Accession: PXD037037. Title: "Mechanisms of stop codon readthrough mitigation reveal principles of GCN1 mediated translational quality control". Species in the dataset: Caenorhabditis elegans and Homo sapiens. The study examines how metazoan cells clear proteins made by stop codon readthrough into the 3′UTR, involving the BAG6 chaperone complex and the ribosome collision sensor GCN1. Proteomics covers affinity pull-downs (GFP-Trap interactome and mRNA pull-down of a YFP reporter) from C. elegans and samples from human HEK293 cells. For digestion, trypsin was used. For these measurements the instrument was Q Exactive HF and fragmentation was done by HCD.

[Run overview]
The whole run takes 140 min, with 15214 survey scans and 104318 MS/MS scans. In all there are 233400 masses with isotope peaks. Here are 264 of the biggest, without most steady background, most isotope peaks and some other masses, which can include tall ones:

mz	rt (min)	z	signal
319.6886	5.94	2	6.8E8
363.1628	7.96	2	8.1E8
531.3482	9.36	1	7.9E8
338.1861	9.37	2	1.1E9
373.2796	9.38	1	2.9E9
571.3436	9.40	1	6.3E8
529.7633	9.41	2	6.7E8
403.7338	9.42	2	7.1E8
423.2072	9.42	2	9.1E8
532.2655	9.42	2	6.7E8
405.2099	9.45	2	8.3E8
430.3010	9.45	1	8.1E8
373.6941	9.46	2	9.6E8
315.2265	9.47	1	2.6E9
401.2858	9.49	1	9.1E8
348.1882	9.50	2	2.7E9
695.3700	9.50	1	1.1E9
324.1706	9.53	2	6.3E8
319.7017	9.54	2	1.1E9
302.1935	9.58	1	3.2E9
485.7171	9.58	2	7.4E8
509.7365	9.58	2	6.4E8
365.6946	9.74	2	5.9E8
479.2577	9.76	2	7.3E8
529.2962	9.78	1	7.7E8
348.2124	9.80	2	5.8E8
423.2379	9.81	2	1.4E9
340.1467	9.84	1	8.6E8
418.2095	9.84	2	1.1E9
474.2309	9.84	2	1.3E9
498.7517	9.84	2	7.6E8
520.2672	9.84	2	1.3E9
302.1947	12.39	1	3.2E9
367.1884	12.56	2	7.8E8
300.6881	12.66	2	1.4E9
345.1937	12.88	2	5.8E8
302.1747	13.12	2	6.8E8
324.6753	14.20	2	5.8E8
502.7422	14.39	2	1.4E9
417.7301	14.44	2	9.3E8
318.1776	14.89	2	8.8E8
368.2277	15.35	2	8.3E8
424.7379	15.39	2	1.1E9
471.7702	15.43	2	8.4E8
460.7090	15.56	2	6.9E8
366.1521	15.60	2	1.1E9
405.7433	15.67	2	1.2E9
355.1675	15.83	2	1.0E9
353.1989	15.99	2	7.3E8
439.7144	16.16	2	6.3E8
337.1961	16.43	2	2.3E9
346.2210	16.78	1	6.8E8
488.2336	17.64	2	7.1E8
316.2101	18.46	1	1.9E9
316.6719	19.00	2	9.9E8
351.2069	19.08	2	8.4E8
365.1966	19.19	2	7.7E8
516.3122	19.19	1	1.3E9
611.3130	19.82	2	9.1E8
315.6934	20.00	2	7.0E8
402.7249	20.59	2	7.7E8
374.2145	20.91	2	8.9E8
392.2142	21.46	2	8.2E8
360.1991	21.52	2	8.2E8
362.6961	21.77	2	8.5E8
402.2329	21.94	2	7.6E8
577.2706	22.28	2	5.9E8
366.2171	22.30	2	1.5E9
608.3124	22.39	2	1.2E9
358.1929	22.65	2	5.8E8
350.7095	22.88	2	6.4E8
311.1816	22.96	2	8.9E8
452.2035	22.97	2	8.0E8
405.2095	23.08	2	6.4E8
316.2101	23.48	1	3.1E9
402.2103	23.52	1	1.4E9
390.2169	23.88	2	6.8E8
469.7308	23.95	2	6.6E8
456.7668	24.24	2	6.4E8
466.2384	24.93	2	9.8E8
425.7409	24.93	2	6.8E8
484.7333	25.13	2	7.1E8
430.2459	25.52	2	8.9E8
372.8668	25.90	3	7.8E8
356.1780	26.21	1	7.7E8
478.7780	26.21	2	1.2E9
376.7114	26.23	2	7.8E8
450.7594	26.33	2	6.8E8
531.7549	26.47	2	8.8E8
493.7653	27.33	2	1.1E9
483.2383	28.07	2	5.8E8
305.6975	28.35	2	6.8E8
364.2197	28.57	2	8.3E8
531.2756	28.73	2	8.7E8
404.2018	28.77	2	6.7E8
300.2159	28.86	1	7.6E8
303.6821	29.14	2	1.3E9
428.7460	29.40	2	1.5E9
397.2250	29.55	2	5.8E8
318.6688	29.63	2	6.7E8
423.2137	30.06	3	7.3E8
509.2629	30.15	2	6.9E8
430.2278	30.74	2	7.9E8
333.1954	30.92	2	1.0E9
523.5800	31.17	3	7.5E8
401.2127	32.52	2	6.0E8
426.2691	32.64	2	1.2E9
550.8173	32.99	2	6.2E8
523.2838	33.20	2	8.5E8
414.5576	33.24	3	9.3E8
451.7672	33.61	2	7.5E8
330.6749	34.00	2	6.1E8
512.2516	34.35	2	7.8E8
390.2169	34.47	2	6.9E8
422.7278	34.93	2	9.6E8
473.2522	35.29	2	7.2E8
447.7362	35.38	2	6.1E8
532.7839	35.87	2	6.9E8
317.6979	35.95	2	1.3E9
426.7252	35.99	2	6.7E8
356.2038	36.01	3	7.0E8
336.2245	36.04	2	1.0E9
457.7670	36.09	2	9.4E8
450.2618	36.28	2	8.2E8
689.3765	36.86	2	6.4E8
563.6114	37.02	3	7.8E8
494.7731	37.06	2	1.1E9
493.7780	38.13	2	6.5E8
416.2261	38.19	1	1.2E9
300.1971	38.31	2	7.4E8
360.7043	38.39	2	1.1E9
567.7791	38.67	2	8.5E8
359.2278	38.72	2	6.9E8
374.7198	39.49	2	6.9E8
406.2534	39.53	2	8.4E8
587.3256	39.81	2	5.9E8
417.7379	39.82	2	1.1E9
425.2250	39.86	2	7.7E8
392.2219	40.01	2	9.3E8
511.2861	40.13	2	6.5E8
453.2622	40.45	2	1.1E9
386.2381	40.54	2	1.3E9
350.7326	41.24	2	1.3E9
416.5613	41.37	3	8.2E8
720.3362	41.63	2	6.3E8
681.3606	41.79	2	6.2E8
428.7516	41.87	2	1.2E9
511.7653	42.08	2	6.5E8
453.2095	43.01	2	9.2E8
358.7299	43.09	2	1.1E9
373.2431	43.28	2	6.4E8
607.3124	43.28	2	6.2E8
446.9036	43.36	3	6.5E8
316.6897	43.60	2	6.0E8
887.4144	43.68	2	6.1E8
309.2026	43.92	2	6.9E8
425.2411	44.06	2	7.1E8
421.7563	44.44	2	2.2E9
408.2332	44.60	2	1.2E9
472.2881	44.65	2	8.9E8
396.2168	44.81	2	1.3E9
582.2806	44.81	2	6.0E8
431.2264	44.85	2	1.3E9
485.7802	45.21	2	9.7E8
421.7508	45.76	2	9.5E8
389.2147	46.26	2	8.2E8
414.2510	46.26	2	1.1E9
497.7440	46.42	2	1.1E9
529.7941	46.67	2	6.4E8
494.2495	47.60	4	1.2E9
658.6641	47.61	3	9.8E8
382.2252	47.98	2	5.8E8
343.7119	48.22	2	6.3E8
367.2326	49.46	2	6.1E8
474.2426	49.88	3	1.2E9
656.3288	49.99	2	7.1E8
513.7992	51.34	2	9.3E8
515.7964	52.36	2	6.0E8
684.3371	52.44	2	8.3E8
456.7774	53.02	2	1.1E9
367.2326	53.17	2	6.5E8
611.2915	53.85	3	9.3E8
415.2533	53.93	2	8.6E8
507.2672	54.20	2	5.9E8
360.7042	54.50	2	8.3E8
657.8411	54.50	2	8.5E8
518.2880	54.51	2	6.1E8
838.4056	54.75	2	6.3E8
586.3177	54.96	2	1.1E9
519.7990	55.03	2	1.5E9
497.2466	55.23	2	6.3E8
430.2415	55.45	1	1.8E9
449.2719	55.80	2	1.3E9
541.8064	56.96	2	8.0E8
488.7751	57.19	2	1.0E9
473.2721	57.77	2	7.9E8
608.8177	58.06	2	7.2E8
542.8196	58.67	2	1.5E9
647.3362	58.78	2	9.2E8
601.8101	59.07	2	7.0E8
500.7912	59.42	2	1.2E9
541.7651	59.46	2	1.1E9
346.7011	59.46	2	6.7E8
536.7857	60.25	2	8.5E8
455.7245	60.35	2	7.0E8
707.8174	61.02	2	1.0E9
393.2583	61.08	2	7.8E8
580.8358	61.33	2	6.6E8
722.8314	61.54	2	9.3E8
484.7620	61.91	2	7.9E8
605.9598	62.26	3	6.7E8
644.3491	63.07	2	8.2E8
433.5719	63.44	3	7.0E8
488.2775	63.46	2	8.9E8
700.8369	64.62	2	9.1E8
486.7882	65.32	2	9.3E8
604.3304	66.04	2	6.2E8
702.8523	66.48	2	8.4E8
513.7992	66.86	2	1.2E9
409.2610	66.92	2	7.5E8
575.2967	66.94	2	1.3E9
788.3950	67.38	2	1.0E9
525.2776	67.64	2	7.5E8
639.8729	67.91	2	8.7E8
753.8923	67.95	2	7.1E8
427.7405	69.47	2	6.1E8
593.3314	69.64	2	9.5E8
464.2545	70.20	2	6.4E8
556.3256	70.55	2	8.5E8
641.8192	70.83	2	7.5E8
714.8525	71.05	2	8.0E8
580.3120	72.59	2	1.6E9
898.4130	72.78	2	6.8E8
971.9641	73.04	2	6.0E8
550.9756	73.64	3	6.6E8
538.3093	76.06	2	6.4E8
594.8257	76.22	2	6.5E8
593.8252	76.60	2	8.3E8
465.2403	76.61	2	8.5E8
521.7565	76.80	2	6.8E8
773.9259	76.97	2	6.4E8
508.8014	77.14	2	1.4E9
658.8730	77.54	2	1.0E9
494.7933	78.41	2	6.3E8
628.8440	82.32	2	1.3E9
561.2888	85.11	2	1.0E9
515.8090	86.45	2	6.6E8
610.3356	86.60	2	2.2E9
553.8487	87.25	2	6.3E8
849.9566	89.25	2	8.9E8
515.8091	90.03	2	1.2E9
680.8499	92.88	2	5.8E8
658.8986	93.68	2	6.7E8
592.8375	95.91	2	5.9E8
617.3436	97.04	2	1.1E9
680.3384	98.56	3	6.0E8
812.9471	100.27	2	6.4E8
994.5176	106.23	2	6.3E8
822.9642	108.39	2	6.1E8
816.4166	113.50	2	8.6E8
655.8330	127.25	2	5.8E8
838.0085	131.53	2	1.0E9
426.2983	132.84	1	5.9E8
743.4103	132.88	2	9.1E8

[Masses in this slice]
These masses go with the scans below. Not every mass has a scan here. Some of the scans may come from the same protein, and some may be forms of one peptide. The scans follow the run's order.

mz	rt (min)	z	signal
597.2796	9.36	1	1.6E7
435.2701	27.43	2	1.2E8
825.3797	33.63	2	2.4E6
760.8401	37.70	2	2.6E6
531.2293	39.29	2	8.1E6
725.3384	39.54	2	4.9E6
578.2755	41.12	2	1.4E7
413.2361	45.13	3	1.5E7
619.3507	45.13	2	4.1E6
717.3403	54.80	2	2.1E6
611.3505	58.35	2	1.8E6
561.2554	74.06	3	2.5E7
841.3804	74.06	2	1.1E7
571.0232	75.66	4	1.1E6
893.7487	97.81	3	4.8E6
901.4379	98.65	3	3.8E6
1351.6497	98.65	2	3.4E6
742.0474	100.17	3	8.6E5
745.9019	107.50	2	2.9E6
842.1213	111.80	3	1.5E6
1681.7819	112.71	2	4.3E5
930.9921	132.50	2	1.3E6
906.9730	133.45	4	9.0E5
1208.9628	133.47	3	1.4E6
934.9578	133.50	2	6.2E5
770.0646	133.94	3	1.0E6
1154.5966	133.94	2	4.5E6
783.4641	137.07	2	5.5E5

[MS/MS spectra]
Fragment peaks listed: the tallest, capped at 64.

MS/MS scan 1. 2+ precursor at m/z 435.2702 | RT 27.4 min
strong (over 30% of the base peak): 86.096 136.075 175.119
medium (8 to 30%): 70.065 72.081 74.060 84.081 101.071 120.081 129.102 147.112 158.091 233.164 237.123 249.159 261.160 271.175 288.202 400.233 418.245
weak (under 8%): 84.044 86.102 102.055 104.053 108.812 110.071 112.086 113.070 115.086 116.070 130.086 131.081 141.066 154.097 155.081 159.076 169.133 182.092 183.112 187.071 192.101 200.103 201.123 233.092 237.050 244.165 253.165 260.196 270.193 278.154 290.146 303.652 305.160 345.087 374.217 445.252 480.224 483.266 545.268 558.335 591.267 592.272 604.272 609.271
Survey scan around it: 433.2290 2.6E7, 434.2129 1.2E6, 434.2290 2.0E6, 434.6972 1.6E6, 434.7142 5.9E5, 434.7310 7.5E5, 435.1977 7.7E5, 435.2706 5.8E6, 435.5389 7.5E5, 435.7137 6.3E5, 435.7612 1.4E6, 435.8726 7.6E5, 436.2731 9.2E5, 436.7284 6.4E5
Interpretation: no confident match

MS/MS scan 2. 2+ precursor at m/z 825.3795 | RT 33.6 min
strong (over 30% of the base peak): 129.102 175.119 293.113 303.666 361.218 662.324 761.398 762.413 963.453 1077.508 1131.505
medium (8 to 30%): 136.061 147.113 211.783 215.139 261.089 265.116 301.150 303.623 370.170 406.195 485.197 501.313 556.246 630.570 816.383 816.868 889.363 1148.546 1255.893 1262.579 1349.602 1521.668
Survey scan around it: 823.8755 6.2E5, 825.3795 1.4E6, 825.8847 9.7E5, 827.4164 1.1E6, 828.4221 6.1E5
Interpretation: none found

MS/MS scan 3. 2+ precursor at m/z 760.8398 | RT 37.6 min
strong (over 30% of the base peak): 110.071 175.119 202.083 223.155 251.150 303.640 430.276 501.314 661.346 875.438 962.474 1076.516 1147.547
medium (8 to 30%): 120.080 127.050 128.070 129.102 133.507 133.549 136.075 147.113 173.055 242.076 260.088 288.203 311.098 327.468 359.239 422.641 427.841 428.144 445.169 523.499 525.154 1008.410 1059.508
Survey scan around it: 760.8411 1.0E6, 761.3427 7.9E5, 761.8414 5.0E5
Interpretation: GDSNANSDVC[Carbamidomethyl]AAALR (99%)
Identified fragments:
ion	m/z
y10	1076.516
y9	962.474
y6	661.346
y8	875.438
y1	175.119
int SN	202.083
y5	501.314
y11	1147.547
y4	430.276
y3	359.239
b2	173.055
b5	445.169
y2	288.203
b5-NH3	428.144
b3	260.088
b3-H2O	242.076

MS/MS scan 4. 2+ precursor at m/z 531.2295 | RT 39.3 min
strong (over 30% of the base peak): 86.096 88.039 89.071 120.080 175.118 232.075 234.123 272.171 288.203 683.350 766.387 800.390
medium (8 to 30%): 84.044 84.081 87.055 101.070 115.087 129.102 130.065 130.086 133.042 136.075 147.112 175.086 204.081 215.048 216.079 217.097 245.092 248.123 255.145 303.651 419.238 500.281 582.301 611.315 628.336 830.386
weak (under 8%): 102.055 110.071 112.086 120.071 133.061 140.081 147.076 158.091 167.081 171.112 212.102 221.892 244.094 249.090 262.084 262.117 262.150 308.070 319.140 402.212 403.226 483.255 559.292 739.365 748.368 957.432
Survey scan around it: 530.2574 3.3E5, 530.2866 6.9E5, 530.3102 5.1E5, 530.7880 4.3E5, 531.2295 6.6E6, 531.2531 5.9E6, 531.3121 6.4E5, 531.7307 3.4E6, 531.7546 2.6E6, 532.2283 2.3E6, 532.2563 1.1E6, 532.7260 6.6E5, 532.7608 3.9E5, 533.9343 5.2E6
Interpretation: AC[Carbamidomethyl]M[Oxidation]TYFPR (99%)
Identified fragments:
ion	m/z
imm. F	120.080
y6-CH4SO	766.387
y1	175.118
y2	272.171
y5	683.350
b2	232.075
y4	582.301
y3	419.238
y2-NH3	255.145
a2	204.081
y6	830.386
imm. Y	136.075
imm. C(cam)	133.042
imm. R-NH3	112.086
y1-NH3	158.091
y3-NH3	402.212
Another precursor seems to contribute: NFGDQPDIR (2+, m/z 531.25): b2 262.117, y2 288.203, b3 319.140, y4 500.281, y5 628.336, y7 800.390

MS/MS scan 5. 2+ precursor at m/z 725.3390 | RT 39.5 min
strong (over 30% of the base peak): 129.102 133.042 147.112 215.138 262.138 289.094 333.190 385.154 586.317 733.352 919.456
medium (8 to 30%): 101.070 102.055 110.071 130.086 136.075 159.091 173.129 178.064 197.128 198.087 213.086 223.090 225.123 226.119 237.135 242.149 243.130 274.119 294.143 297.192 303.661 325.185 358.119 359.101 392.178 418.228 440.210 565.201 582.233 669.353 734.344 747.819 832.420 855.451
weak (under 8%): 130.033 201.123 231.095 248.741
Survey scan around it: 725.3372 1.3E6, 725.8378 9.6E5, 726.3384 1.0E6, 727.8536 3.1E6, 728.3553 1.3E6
Interpretation: ELC[Carbamidomethyl]QSVM[Oxidation]PAGVDK (99%)
Identified fragments:
ion	m/z
imm. C(cam)	133.042
y6	586.317
a2	215.138
y1	147.112
b3-H2O	385.154
y1-H2O	129.102
int C[Carbamidomethyl]Q	289.094
y2	262.138
y9	919.456
y7	733.352
y4	418.228
y1-NH3	130.086
y9-CH4SO	855.451
int PAGVD	440.210
y7-CH4SO	669.353
a1	102.055
y8	832.420
int PAGV	325.185
b2	243.130
int PAG	226.119
b2-H2O	225.123
int LC[Carbamidomethyl]	274.119
imm. Q	101.070

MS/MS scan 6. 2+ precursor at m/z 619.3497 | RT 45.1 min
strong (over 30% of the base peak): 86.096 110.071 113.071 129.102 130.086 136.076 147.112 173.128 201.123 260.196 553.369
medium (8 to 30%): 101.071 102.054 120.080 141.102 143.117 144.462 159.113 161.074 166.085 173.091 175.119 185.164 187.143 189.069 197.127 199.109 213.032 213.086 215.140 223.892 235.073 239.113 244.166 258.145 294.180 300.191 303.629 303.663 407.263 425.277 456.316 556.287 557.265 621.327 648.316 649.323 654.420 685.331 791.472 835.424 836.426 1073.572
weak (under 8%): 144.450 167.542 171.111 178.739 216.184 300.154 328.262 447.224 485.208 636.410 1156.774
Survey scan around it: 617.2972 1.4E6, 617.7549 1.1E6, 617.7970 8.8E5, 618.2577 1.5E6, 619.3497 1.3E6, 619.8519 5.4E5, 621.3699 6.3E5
Interpretation: SLVM[Oxidation]HTPPVLK (99%)
Identified fragments:
ion	m/z
y1	147.112
y1-H2O	129.102
imm. L/I	86.096
y5	553.369
b2	201.123
a2	173.128
y1-NH3	130.086
imm. H	110.071
y2	260.196
b6	685.331
y6	654.420
b3	300.191
y4	456.316
int PV	197.127
y7	791.472
int HT	239.113
b10-H2O	1073.572
int TP	199.109
int PPV	294.180
int PPVL	407.263
y6-H2O	636.410
b4	447.224
int TP-CO	171.111

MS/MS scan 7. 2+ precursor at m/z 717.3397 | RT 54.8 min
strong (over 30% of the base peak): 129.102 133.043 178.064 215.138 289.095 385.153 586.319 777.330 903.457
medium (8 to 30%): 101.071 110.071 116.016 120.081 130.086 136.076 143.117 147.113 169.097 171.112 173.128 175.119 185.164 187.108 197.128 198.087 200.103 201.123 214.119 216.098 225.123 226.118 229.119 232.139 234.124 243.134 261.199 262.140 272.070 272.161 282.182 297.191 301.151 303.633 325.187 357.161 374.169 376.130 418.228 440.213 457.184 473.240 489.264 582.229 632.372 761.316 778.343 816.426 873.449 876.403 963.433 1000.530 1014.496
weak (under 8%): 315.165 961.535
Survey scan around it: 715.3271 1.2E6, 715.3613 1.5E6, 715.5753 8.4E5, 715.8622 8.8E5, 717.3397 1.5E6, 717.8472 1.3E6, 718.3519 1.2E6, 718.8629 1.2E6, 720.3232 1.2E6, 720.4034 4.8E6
Relative to scan 5, this peptide measures about 16.00 Da lighter. Shared peaks include scan 5's b2, y1, y2, y4 and y6. Moved by the same mass: that scan's y8 to 816.426, y9 to 903.457.
Interpretation: ELC[Carbamidomethyl]QSVMPAGVDK (99%)
Identified fragments:
ion	m/z
y6	586.319
imm. C(cam)	133.043
a2	215.138
y9	903.457
b3-H2O	385.153
y1-H2O	129.102
y1	147.113
y4	418.228
int PAGV	325.187
y2	262.140
b2	243.134
y1-NH3	130.086
y10-NH3	1014.496
int PAGVD	440.213
b2-H2O	225.123
y8	816.426
y5	489.264
int PAG	226.118
imm. Q	101.071
int C[Carbamidomethyl]QS	376.130
int MPAG	357.161
int QSV	315.165

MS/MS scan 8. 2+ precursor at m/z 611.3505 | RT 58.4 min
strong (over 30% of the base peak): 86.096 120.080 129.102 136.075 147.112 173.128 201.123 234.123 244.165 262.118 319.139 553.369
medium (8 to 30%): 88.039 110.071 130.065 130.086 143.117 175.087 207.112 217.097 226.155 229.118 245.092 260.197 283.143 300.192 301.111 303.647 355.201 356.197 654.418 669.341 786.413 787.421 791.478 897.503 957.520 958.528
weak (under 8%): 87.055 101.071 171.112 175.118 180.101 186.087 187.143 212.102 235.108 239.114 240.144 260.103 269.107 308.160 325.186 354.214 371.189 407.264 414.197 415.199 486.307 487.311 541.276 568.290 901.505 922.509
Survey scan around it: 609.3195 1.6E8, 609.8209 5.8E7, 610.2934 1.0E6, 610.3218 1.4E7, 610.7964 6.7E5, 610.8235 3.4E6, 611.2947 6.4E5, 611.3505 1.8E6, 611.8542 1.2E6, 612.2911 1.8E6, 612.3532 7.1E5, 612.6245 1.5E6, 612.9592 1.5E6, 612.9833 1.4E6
Against scan 6, the neutral mass is about 16.00 Da lighter. Shared peaks include scan 6's b2, b3, y1, y2, y5, y6 and y7. Moved by the same mass: scan 6's b6 to 669.341.
Interpretation: SLVMHTPPVLK (99%)
Identified fragments:
ion	m/z
imm. L/I	86.096
b2	201.123
y1-H2O	129.102
y1	147.112
y5	553.369
a2	173.128
y1-NH3	130.086
imm. H	110.071
b3	300.192
b6	669.341
y2	260.197
y6	654.418
y7	791.478
y8	922.509
int PPVL	407.264
b5	568.290

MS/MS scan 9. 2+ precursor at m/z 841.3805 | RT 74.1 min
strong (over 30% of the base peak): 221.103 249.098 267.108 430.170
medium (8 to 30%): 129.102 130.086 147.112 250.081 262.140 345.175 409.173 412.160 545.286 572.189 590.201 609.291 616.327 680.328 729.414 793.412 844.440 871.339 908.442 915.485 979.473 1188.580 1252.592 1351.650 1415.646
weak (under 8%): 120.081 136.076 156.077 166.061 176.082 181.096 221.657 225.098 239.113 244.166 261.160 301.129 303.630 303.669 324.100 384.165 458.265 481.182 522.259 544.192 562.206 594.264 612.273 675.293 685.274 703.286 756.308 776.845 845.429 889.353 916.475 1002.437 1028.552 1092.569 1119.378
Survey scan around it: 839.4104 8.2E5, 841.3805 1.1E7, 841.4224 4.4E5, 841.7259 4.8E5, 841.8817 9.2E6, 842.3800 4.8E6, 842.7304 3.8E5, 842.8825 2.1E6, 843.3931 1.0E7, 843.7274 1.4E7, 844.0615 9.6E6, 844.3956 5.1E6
Interpretation: EHYC[Carbamidomethyl]LADLASLM[Oxidation]DK (99%)
Identified fragments:
ion	m/z
b2	267.108
b2-H2O	249.098
b3	430.170
b3-H2O	412.160
y12	1415.646
y12-CH4SO	1351.650
y3	409.173
b4-H2O	572.189
y5	609.291
y6	680.328
y8-CH4SO	844.440
y1	147.112
y3-CH4SO	345.175
y2	262.140
y7-CH4SO	729.414
y1-NH3	130.086
y7	793.412
y11	1252.592
y9	979.473
y8	908.442
y1-H2O	129.102
y6-CH4SO	616.327
b7-H2O	871.339
b4	590.201
a2	239.113
int HY	301.129
y10	1092.569
b5-H2O	685.274
b8	1002.437
b7	889.353
b5	703.286
int YC[Carbamidomethyl]	324.100
y4	522.259
imm. Y	136.076
a5	675.293
a4	562.206
b6-H2O	756.308

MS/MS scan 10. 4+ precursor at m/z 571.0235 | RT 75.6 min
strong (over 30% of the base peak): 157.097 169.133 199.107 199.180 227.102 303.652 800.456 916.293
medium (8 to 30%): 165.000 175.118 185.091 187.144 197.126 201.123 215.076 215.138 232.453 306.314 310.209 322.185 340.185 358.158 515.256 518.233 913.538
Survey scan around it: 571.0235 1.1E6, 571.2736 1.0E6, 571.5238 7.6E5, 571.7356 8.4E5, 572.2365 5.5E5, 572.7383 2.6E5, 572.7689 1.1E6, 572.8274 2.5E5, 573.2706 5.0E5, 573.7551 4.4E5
Interpretation: no reliable match

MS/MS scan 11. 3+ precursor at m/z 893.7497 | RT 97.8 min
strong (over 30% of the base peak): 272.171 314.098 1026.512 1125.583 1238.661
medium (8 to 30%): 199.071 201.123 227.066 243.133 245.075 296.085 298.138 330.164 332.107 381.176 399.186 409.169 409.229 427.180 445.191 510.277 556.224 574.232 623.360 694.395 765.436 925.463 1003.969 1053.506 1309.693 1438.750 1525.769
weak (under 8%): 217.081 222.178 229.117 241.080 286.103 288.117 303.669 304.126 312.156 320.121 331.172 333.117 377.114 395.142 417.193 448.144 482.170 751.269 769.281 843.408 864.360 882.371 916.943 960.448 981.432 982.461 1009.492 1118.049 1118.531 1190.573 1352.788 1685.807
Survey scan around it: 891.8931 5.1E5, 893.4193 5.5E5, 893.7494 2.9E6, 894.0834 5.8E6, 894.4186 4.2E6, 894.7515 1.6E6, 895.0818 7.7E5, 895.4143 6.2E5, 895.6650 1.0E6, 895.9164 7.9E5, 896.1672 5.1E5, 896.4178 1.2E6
Interpretation: EDSLEVSSFC[Carbamidomethyl]SEALVTC[Carbamidomethyl]AALTHPR (99%)
Identified fragments:
ion	m/z
y9	1026.512
y10	1125.583
y2	272.171
y11	1238.661
b3-H2O	314.098
b3	332.107
y8	925.463
y4	510.277
int SL	201.123
y3	409.229
b4-H2O	427.180
y12	1309.693
y6	694.395
y5	623.360
y14	1525.769
y18(2+)	1003.969
y7	765.436
int LE	243.133
b2	245.075
b4	445.191
b2-H2O	227.066
int SLE	330.164
y13	1438.750
b5-H2O	556.224
b5	574.232
y19(2+)	1053.506
y15	1685.807
int EV	229.117
y17(2+)	960.448
int C[Carbamidomethyl]SE	377.114
y5-NH3(2+)	303.669
y16(2+)	916.943
a2	217.081
int SLE-H2O	312.156
int SSFC[Carbamidomethyl]	482.170
y15(2+)	843.408
y9-NH3	1009.492
int SEA	288.117

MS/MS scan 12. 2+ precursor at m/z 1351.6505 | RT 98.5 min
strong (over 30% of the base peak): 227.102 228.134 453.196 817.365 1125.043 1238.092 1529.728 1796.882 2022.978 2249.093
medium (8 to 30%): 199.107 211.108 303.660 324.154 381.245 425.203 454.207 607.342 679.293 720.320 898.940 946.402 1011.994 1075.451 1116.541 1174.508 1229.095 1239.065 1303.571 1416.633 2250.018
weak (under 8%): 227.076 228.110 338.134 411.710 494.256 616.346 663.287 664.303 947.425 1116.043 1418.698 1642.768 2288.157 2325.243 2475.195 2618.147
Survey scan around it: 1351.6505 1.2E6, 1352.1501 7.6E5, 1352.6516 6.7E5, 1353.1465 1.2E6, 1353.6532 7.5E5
Interpretation: VQPEPEPEPGLLLEVEEPGTEEER (99%)
Identified fragments:
ion	m/z
int PE	227.102
y7	817.365
y16	1796.882
int PEPE	453.196
y18	2022.978
b2	228.134
y20(2+)	1125.043
y22(2+)	1238.092
y13	1529.728
y20	2249.093
y18(2+)	1011.994
y12	1416.633
y16(2+)	898.940
y10	1174.508
y11	1303.571
y9	1075.451
y8	946.402
int PE-CO	199.107
int PEPEPE	679.293
int PEP	324.154
b2-NH3	211.108
y20-NH3(2+)	1116.541
int PEPGLL	607.342
y22-H2O(2+)	1229.095
y6	720.320
y22	2475.195
int PEPGL	494.256
y20-H2O(2+)	1116.043
y5	663.287

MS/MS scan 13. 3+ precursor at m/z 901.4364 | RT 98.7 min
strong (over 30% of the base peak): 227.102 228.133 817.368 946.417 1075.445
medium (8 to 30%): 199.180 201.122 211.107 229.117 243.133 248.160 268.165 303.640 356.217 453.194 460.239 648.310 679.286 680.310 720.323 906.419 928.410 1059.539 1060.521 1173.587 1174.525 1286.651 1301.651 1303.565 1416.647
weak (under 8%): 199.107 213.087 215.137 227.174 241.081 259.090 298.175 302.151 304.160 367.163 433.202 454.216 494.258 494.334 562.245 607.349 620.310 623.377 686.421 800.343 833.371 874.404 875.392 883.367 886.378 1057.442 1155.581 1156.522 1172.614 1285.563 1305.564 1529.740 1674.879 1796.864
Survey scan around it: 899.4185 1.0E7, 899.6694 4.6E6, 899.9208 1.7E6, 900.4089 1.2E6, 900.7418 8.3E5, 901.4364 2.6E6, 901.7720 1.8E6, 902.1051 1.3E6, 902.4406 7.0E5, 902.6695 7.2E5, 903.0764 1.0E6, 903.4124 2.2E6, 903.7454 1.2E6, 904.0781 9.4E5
The same neutral mass as scan 12, at another charge and at about the same time. Shared peaks include that scan's y7, y8, y9, y10, y11, y12, y13 and y16.
Interpretation: VQPEPEPEPGLLLEVEEPGTEEER (99%)
Identified fragments:
ion	m/z
y7	817.368
y8	946.417
b2	228.133
int PE	227.102
y9	1075.445
int PEPE	453.194
y10	1174.525
b2-NH3	211.107
b11	1173.587
y11	1303.565
int PGL	268.165
int LE	243.133
b8	906.419
int EV	229.117
y6	720.323
y12	1416.647
b12	1286.651
y8-H2O	928.410
int EV-CO	201.122
int LLE	356.217
int LL-CO	199.180
int PGLLLE	623.377
y9-H2O	1057.442
y2	304.160
int EE	259.090
int PGLLL	494.334
int EE-H2O	241.081
int PE-CO	199.107
y13	1529.740
int LL	227.174
int LE-CO	215.137
y11-H2O	1285.563
y3	433.202
y4	562.245
b11-H2O	1155.581
y16	1796.864
int PEPGL	494.258
y7-NH3	800.343
y10-H2O	1156.522

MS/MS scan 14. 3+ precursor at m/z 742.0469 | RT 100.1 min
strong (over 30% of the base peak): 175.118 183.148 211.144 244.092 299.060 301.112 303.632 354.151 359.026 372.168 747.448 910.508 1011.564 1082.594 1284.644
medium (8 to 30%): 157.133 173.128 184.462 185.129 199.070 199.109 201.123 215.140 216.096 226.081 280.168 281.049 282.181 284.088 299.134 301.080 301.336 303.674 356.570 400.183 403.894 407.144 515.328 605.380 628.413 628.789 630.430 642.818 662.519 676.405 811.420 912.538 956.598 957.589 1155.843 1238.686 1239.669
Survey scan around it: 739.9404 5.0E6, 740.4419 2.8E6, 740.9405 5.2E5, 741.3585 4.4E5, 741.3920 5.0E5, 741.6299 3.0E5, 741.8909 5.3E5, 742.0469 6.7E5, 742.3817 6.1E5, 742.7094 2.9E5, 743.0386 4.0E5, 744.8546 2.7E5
Interpretation: SFHPLASSLPC[Carbamidomethyl]DFHLLNLR (90%)
Identified fragments:
ion	m/z
y10	1284.644
b3-H2O	354.151
y1	175.118
b3	372.168
y4	515.328
y7	912.538
int PLA	282.181
y5	628.413
y10(2+)	642.818
Another precursor seems to contribute: NEGVATYAAAVLFR (2+, m/z 741.39): b2 244.092, b3 301.112, b4 400.183, y5 605.380, y7 747.448, y8 910.508, y9 1011.564, y10 1082.594, y12 1238.686

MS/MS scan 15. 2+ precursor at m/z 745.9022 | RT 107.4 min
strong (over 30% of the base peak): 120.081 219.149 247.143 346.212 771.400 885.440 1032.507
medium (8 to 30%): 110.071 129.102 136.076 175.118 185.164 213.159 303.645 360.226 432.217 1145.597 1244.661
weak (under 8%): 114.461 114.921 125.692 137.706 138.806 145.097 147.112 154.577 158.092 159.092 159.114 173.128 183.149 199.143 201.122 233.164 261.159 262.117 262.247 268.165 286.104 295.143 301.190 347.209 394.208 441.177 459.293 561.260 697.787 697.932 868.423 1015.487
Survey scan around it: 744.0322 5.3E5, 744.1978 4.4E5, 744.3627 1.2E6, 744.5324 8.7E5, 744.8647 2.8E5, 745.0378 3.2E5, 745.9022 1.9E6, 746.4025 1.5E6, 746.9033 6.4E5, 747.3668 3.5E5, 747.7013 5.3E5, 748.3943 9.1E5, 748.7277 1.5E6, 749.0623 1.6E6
Interpretation: FVVLFNPLEQER (99%)
Identified fragments:
ion	m/z
b2	247.143
a2	219.149
imm. F	120.081
y6	771.400
y8	1032.507
y7	885.440
b3	346.212
y9	1145.597
int VL-CO	185.164
int VL	213.159
y10	1244.661
y1	175.118
y3	432.217
int VLF	360.226
int LF-CO	233.164
int LF	261.159
y7-NH3	868.423
int FN	262.117
int VV	199.143
y4	561.260
b4	459.293
y8-NH3	1015.487
y1-NH3	158.092

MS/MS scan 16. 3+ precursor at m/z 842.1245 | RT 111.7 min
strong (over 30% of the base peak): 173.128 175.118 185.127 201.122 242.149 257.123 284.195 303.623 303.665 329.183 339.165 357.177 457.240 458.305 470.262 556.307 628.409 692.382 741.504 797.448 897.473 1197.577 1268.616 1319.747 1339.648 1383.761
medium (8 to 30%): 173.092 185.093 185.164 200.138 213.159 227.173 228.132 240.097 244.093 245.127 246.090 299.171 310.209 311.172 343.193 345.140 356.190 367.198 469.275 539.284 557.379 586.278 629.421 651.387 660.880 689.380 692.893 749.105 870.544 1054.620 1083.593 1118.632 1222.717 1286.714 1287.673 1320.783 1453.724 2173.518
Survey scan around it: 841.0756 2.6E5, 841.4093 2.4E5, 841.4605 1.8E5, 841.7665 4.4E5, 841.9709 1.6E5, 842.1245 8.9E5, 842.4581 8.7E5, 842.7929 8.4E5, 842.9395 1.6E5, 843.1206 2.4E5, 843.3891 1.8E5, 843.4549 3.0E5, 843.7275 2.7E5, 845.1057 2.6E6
Interpretation: SIQQVLQTQDPPATM[Oxidation]ELAVAVLR (90%)
Identified fragments:
ion	m/z
b4	457.240
y6	628.409
y13	1383.761
b7	797.448
y1	175.118
b3	329.183
b5	556.307
y4	458.305
a2	173.128
int LAV	284.195
b2	201.122
int AVA	242.149
y13(2+)	692.382
y7	741.504
y12-CH4SO	1222.717
y12	1286.714
int IQQV	469.275
int QQV	356.190
y5	557.379
int LQT	343.193
y10-CH4SO	1054.620
b5-NH3	539.284
int TQD	345.140
int PPAT	367.198
y8	870.544
b3-H2O	311.172
b6-H2O	651.387
y10	1118.632

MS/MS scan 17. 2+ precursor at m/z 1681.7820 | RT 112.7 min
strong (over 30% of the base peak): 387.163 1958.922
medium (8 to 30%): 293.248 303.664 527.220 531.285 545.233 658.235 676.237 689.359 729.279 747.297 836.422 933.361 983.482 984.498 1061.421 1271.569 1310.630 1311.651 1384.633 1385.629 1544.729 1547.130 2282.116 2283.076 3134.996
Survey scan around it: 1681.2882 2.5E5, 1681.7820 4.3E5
Interpretation: QFQGTDSGEEPLLPTSESFGGNVFFSAQNAAK via the M+2 peak (90%)
Identified fragments:
ion	m/z
y19	1958.922
b3-NH3	387.163
y9	983.482
y7	689.359
y15	1544.729
y22	2282.116
b5-NH3	545.233
b10-H2O	1061.421
y8	836.422
b9-NH3	933.361
y13	1310.630
b13-NH3	1385.629
b13-H2O	1384.633
b7-NH3	747.297
y5	531.285
b12-H2O	1271.569

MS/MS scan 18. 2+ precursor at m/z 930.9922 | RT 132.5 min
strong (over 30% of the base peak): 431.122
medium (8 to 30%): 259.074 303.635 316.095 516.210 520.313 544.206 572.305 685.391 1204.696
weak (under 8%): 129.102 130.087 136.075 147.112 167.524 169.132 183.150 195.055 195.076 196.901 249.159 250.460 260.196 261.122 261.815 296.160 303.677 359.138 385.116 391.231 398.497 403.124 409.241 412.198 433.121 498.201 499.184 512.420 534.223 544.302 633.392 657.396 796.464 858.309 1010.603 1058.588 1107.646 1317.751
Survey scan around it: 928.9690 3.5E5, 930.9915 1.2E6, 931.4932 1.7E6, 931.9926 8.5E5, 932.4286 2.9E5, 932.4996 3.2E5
Interpretation: [Gln->pyro-Glu]-QM[Oxidation]GDLLPPTIYIPYLK (99%)
Identified fragments:
ion	m/z
b4	431.122
y10	1204.696
int PPTIYI	685.391
b2	259.074
y4	520.313
int PPTIY	572.305
b5	544.206
a5	516.210
b3	316.095
int LPPT	409.241
y2	260.196
y1-H2O	129.102
y1	147.112
int PPT	296.160
int PY	261.122
b2-CH4SO	195.076
a4	403.124
y5	633.392
y9	1107.646
imm. Y	136.075
y6	796.464
y1-NH3	130.087

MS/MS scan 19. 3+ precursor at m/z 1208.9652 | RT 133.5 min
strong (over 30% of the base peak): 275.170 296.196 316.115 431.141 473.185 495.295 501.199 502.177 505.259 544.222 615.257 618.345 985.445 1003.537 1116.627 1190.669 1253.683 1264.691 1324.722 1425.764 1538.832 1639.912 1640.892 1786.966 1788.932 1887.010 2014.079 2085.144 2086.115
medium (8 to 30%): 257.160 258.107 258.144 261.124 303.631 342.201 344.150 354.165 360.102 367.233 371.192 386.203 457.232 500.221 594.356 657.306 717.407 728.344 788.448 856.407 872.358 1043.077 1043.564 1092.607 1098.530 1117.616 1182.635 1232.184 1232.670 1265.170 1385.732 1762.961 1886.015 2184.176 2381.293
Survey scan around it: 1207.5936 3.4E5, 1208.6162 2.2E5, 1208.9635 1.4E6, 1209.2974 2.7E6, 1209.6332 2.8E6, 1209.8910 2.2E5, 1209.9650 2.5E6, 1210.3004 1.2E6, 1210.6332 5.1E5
Interpretation: ILDDEAAQELM[Oxidation]PVVAGAVFTLTAHLSQAVLTEQK (99%)
Identified fragments:
ion	m/z
y23(2+)	1190.669
y5	618.345
y16	1786.966
y4	505.259
y9	1003.537
y11	1253.683
y13	1425.764
int DDEA	431.141
b9	985.445
y12	1324.722
int PVVAGA	495.295
y2	275.170
y19	2014.079
y14	1538.832
y10	1116.627
y20	2085.144
y15	1639.912
int LDDE	473.185
int DEA	316.115
y17+i	1887.010
int PVV	296.196
b6	657.306
b7	728.344
y6	717.407
y7	788.448
b8	856.407
y17	1886.015
int DDE	360.102
y3-H2O	386.203
y2-NH3	258.144
int PVVA	367.233
y21	2184.176
y2-H2O	257.160
int QE	258.107
b4	457.232
int QEL	371.192
b10	1098.530
y21(2+)	1092.607
int LM[Oxidation]	261.124
b3	342.201
y20(2+)	1043.077

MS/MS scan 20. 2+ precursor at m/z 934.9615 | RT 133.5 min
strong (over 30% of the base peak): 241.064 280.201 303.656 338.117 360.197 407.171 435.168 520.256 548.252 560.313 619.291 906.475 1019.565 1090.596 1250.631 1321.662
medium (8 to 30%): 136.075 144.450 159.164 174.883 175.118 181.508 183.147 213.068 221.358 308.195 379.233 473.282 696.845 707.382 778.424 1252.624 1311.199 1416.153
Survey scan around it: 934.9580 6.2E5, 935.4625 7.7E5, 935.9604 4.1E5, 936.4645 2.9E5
Interpretation: C[Pyro-carbamidomethyl]PPPLAC[Carbamidomethyl]ALQAFSLGQR (75%)
Identified fragments:
ion	m/z
b5	548.252
b3	338.117
y11	1250.631
b6	619.291
a5	520.256
y8	906.475
y3	360.197
y5	560.313
y12	1321.662
b2	241.064
b4	435.168
y10	1090.596
y9	1019.565
a4	407.171
y7	778.424
y1	175.118
y6	707.382
a2	213.068
y4	473.282
int PPLA	379.233
int PPL	308.195

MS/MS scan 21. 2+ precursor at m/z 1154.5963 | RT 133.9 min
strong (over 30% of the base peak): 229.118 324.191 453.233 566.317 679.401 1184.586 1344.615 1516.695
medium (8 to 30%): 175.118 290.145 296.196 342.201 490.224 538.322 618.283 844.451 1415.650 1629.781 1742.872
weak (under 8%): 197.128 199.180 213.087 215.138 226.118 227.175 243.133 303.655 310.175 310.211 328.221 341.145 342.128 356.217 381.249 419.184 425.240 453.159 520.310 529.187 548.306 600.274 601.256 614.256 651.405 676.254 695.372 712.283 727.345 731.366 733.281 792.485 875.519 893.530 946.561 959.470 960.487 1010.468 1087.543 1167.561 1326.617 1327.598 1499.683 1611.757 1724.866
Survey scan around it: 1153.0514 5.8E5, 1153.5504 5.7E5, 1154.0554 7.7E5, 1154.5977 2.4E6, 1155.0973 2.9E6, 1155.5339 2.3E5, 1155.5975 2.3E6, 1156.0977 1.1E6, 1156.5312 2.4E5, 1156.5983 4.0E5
Interpretation: [Gln->pyro-Glu]-QLVEIILTAC[Carbamidomethyl]PQDLIQAEDR (99%)
Identified fragments:
ion	m/z
b5	566.317
b4	453.233
y10	1184.586
y11	1344.615
b6	679.401
b3	324.191
y13	1516.695
int VE	229.118
y12	1415.650
y14	1629.781
y7	844.451
a5	538.322
y1	175.118
y5	618.283
y2	290.145
a3	296.196
y4	490.224
y15	1742.872
int LVE	342.201
y6	731.366
b7	792.485
y3	419.184
b8-H2O	875.519
y11-NH3	1327.598
int LT	215.138
a2	197.128
b9-H2O	946.561
b5-H2O	548.306
int II	227.175
int EI	243.133
y8	959.470
a4	425.240
y5-NH3	601.256
b8	893.530
a6	651.405
int PQD	341.145
int EII	356.217
y11-H2O	1326.617
y5-H2O	600.274
int PQDLIQ	695.372
int ILT-H2O	310.211
int ILT	328.221
y9	1087.543
int PQ	226.118
y10-NH3	1167.561
y13-NH3	1499.683
int II-CO	199.180
y15-H2O	1724.866

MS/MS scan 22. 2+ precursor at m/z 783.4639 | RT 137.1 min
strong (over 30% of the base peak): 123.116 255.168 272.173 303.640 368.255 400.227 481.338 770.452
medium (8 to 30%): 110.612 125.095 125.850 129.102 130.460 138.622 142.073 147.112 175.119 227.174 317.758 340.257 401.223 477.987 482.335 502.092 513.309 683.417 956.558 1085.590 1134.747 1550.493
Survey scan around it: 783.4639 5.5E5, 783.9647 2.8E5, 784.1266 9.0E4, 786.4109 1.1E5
Interpretation: [Formyl]-LLLLESVSGLLQPR (90%)
Identified fragments:
ion	m/z
b3	368.255
y2	272.173
b2	255.168
b4	481.338
y7	770.452
y3	400.227
y4	513.309
y10	1085.590
a3	340.257
y9	956.558
y1	175.119
y6	683.417
a2	227.174

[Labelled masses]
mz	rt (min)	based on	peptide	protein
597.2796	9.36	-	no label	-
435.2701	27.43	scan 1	no label	-
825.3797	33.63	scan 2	no label	-
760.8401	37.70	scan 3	GDSNANSDVC[Carbamidomethyl]AAALR	PELP1
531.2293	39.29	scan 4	AC[Carbamidomethyl]M[Oxidation]TYFPR	PELP1
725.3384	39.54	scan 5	ELC[Carbamidomethyl]QSVM[Oxidation]PAGVDK	NUP205
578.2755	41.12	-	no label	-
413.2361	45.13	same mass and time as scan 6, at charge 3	SLVM[Oxidation]HTPPVLK	MKI67
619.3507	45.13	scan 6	SLVM[Oxidation]HTPPVLK	MKI67
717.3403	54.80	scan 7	ELC[Carbamidomethyl]QSVMPAGVDK	NUP205
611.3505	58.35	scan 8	SLVMHTPPVLK	MKI67
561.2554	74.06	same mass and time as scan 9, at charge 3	EHYC[Carbamidomethyl]LADLASLM[Oxidation]DK	MRPS27
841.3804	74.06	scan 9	EHYC[Carbamidomethyl]LADLASLM[Oxidation]DK	MRPS27
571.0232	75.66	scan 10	no label	-
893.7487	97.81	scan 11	EDSLEVSSFC[Carbamidomethyl]SEALVTC[Carbamidomethyl]AALTHPR	PELP1
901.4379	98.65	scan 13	VQPEPEPEPGLLLEVEEPGTEEER	PELP1
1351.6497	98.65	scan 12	VQPEPEPEPGLLLEVEEPGTEEER	PELP1
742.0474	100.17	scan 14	SFHPLASSLPC[Carbamidomethyl]DFHLLNLR	MAN2A2
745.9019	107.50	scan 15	FVVLFNPLEQER	MAN2A2
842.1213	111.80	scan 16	SIQQVLQTQDPPATM[Oxidation]ELAVAVLR	PELP1
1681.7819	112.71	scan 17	QFQGTDSGEEPLLPTSESFGGNVFFSAQNAAK via the M+2 peak	MKI67
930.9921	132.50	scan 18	[Gln->pyro-Glu]-QM[Oxidation]GDLLPPTIYIPYLK	NUP205
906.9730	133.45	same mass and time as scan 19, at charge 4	ILDDEAAQELM[Oxidation]PVVAGAVFTLTAHLSQAVLTEQK	NUP205
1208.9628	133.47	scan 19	ILDDEAAQELM[Oxidation]PVVAGAVFTLTAHLSQAVLTEQK	NUP205
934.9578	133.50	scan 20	C[Pyro-carbamidomethyl]PPPLAC[Carbamidomethyl]ALQAFSLGQR (uncertain)	PELP1, if the peptide is right
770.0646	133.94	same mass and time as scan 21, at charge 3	[Gln->pyro-Glu]-QLVEIILTAC[Carbamidomethyl]PQDLIQAEDR	NUP205
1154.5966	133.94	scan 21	[Gln->pyro-Glu]-QLVEIILTAC[Carbamidomethyl]PQDLIQAEDR	NUP205
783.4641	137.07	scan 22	[Formyl]-LLLLESVSGLLQPR	PELP1

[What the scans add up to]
- Scans 3, 4, 11, 12, 13, 16 and 22: 6 peptides of Proline-, glutamic acid- and leucine-rich protein 1 (PELP1, Q8IZL8, Homo sapiens). These scans cover residues 35-48, 134-156, 201-208, 513-527, 611-634 and 995-1018 of its 1130 residues. Scan 20 may belong here too.
- Scans 5, 7, 18, 19 and 21: 4 peptides of Nuclear pore complex protein Nup205 (NUP205, Q92621, Homo sapiens). These scans cover residues 500-515, 1288-1307, 1322-1355 and 1853-1865 of its 2012 residues.
- Scans 6, 8 and 17: 2 peptides of Proliferation marker protein Ki-67 (MKI67, P46013, Homo sapiens). These scans cover residues 538-548 and 787-818 of its 3256 residues.
- Scans 14 and 15: 2 peptides of Alpha-mannosidase 2x (MAN2A2, P49641, Homo sapiens). These scans cover residues 649-660 and 1040-1058 of its 1150 residues.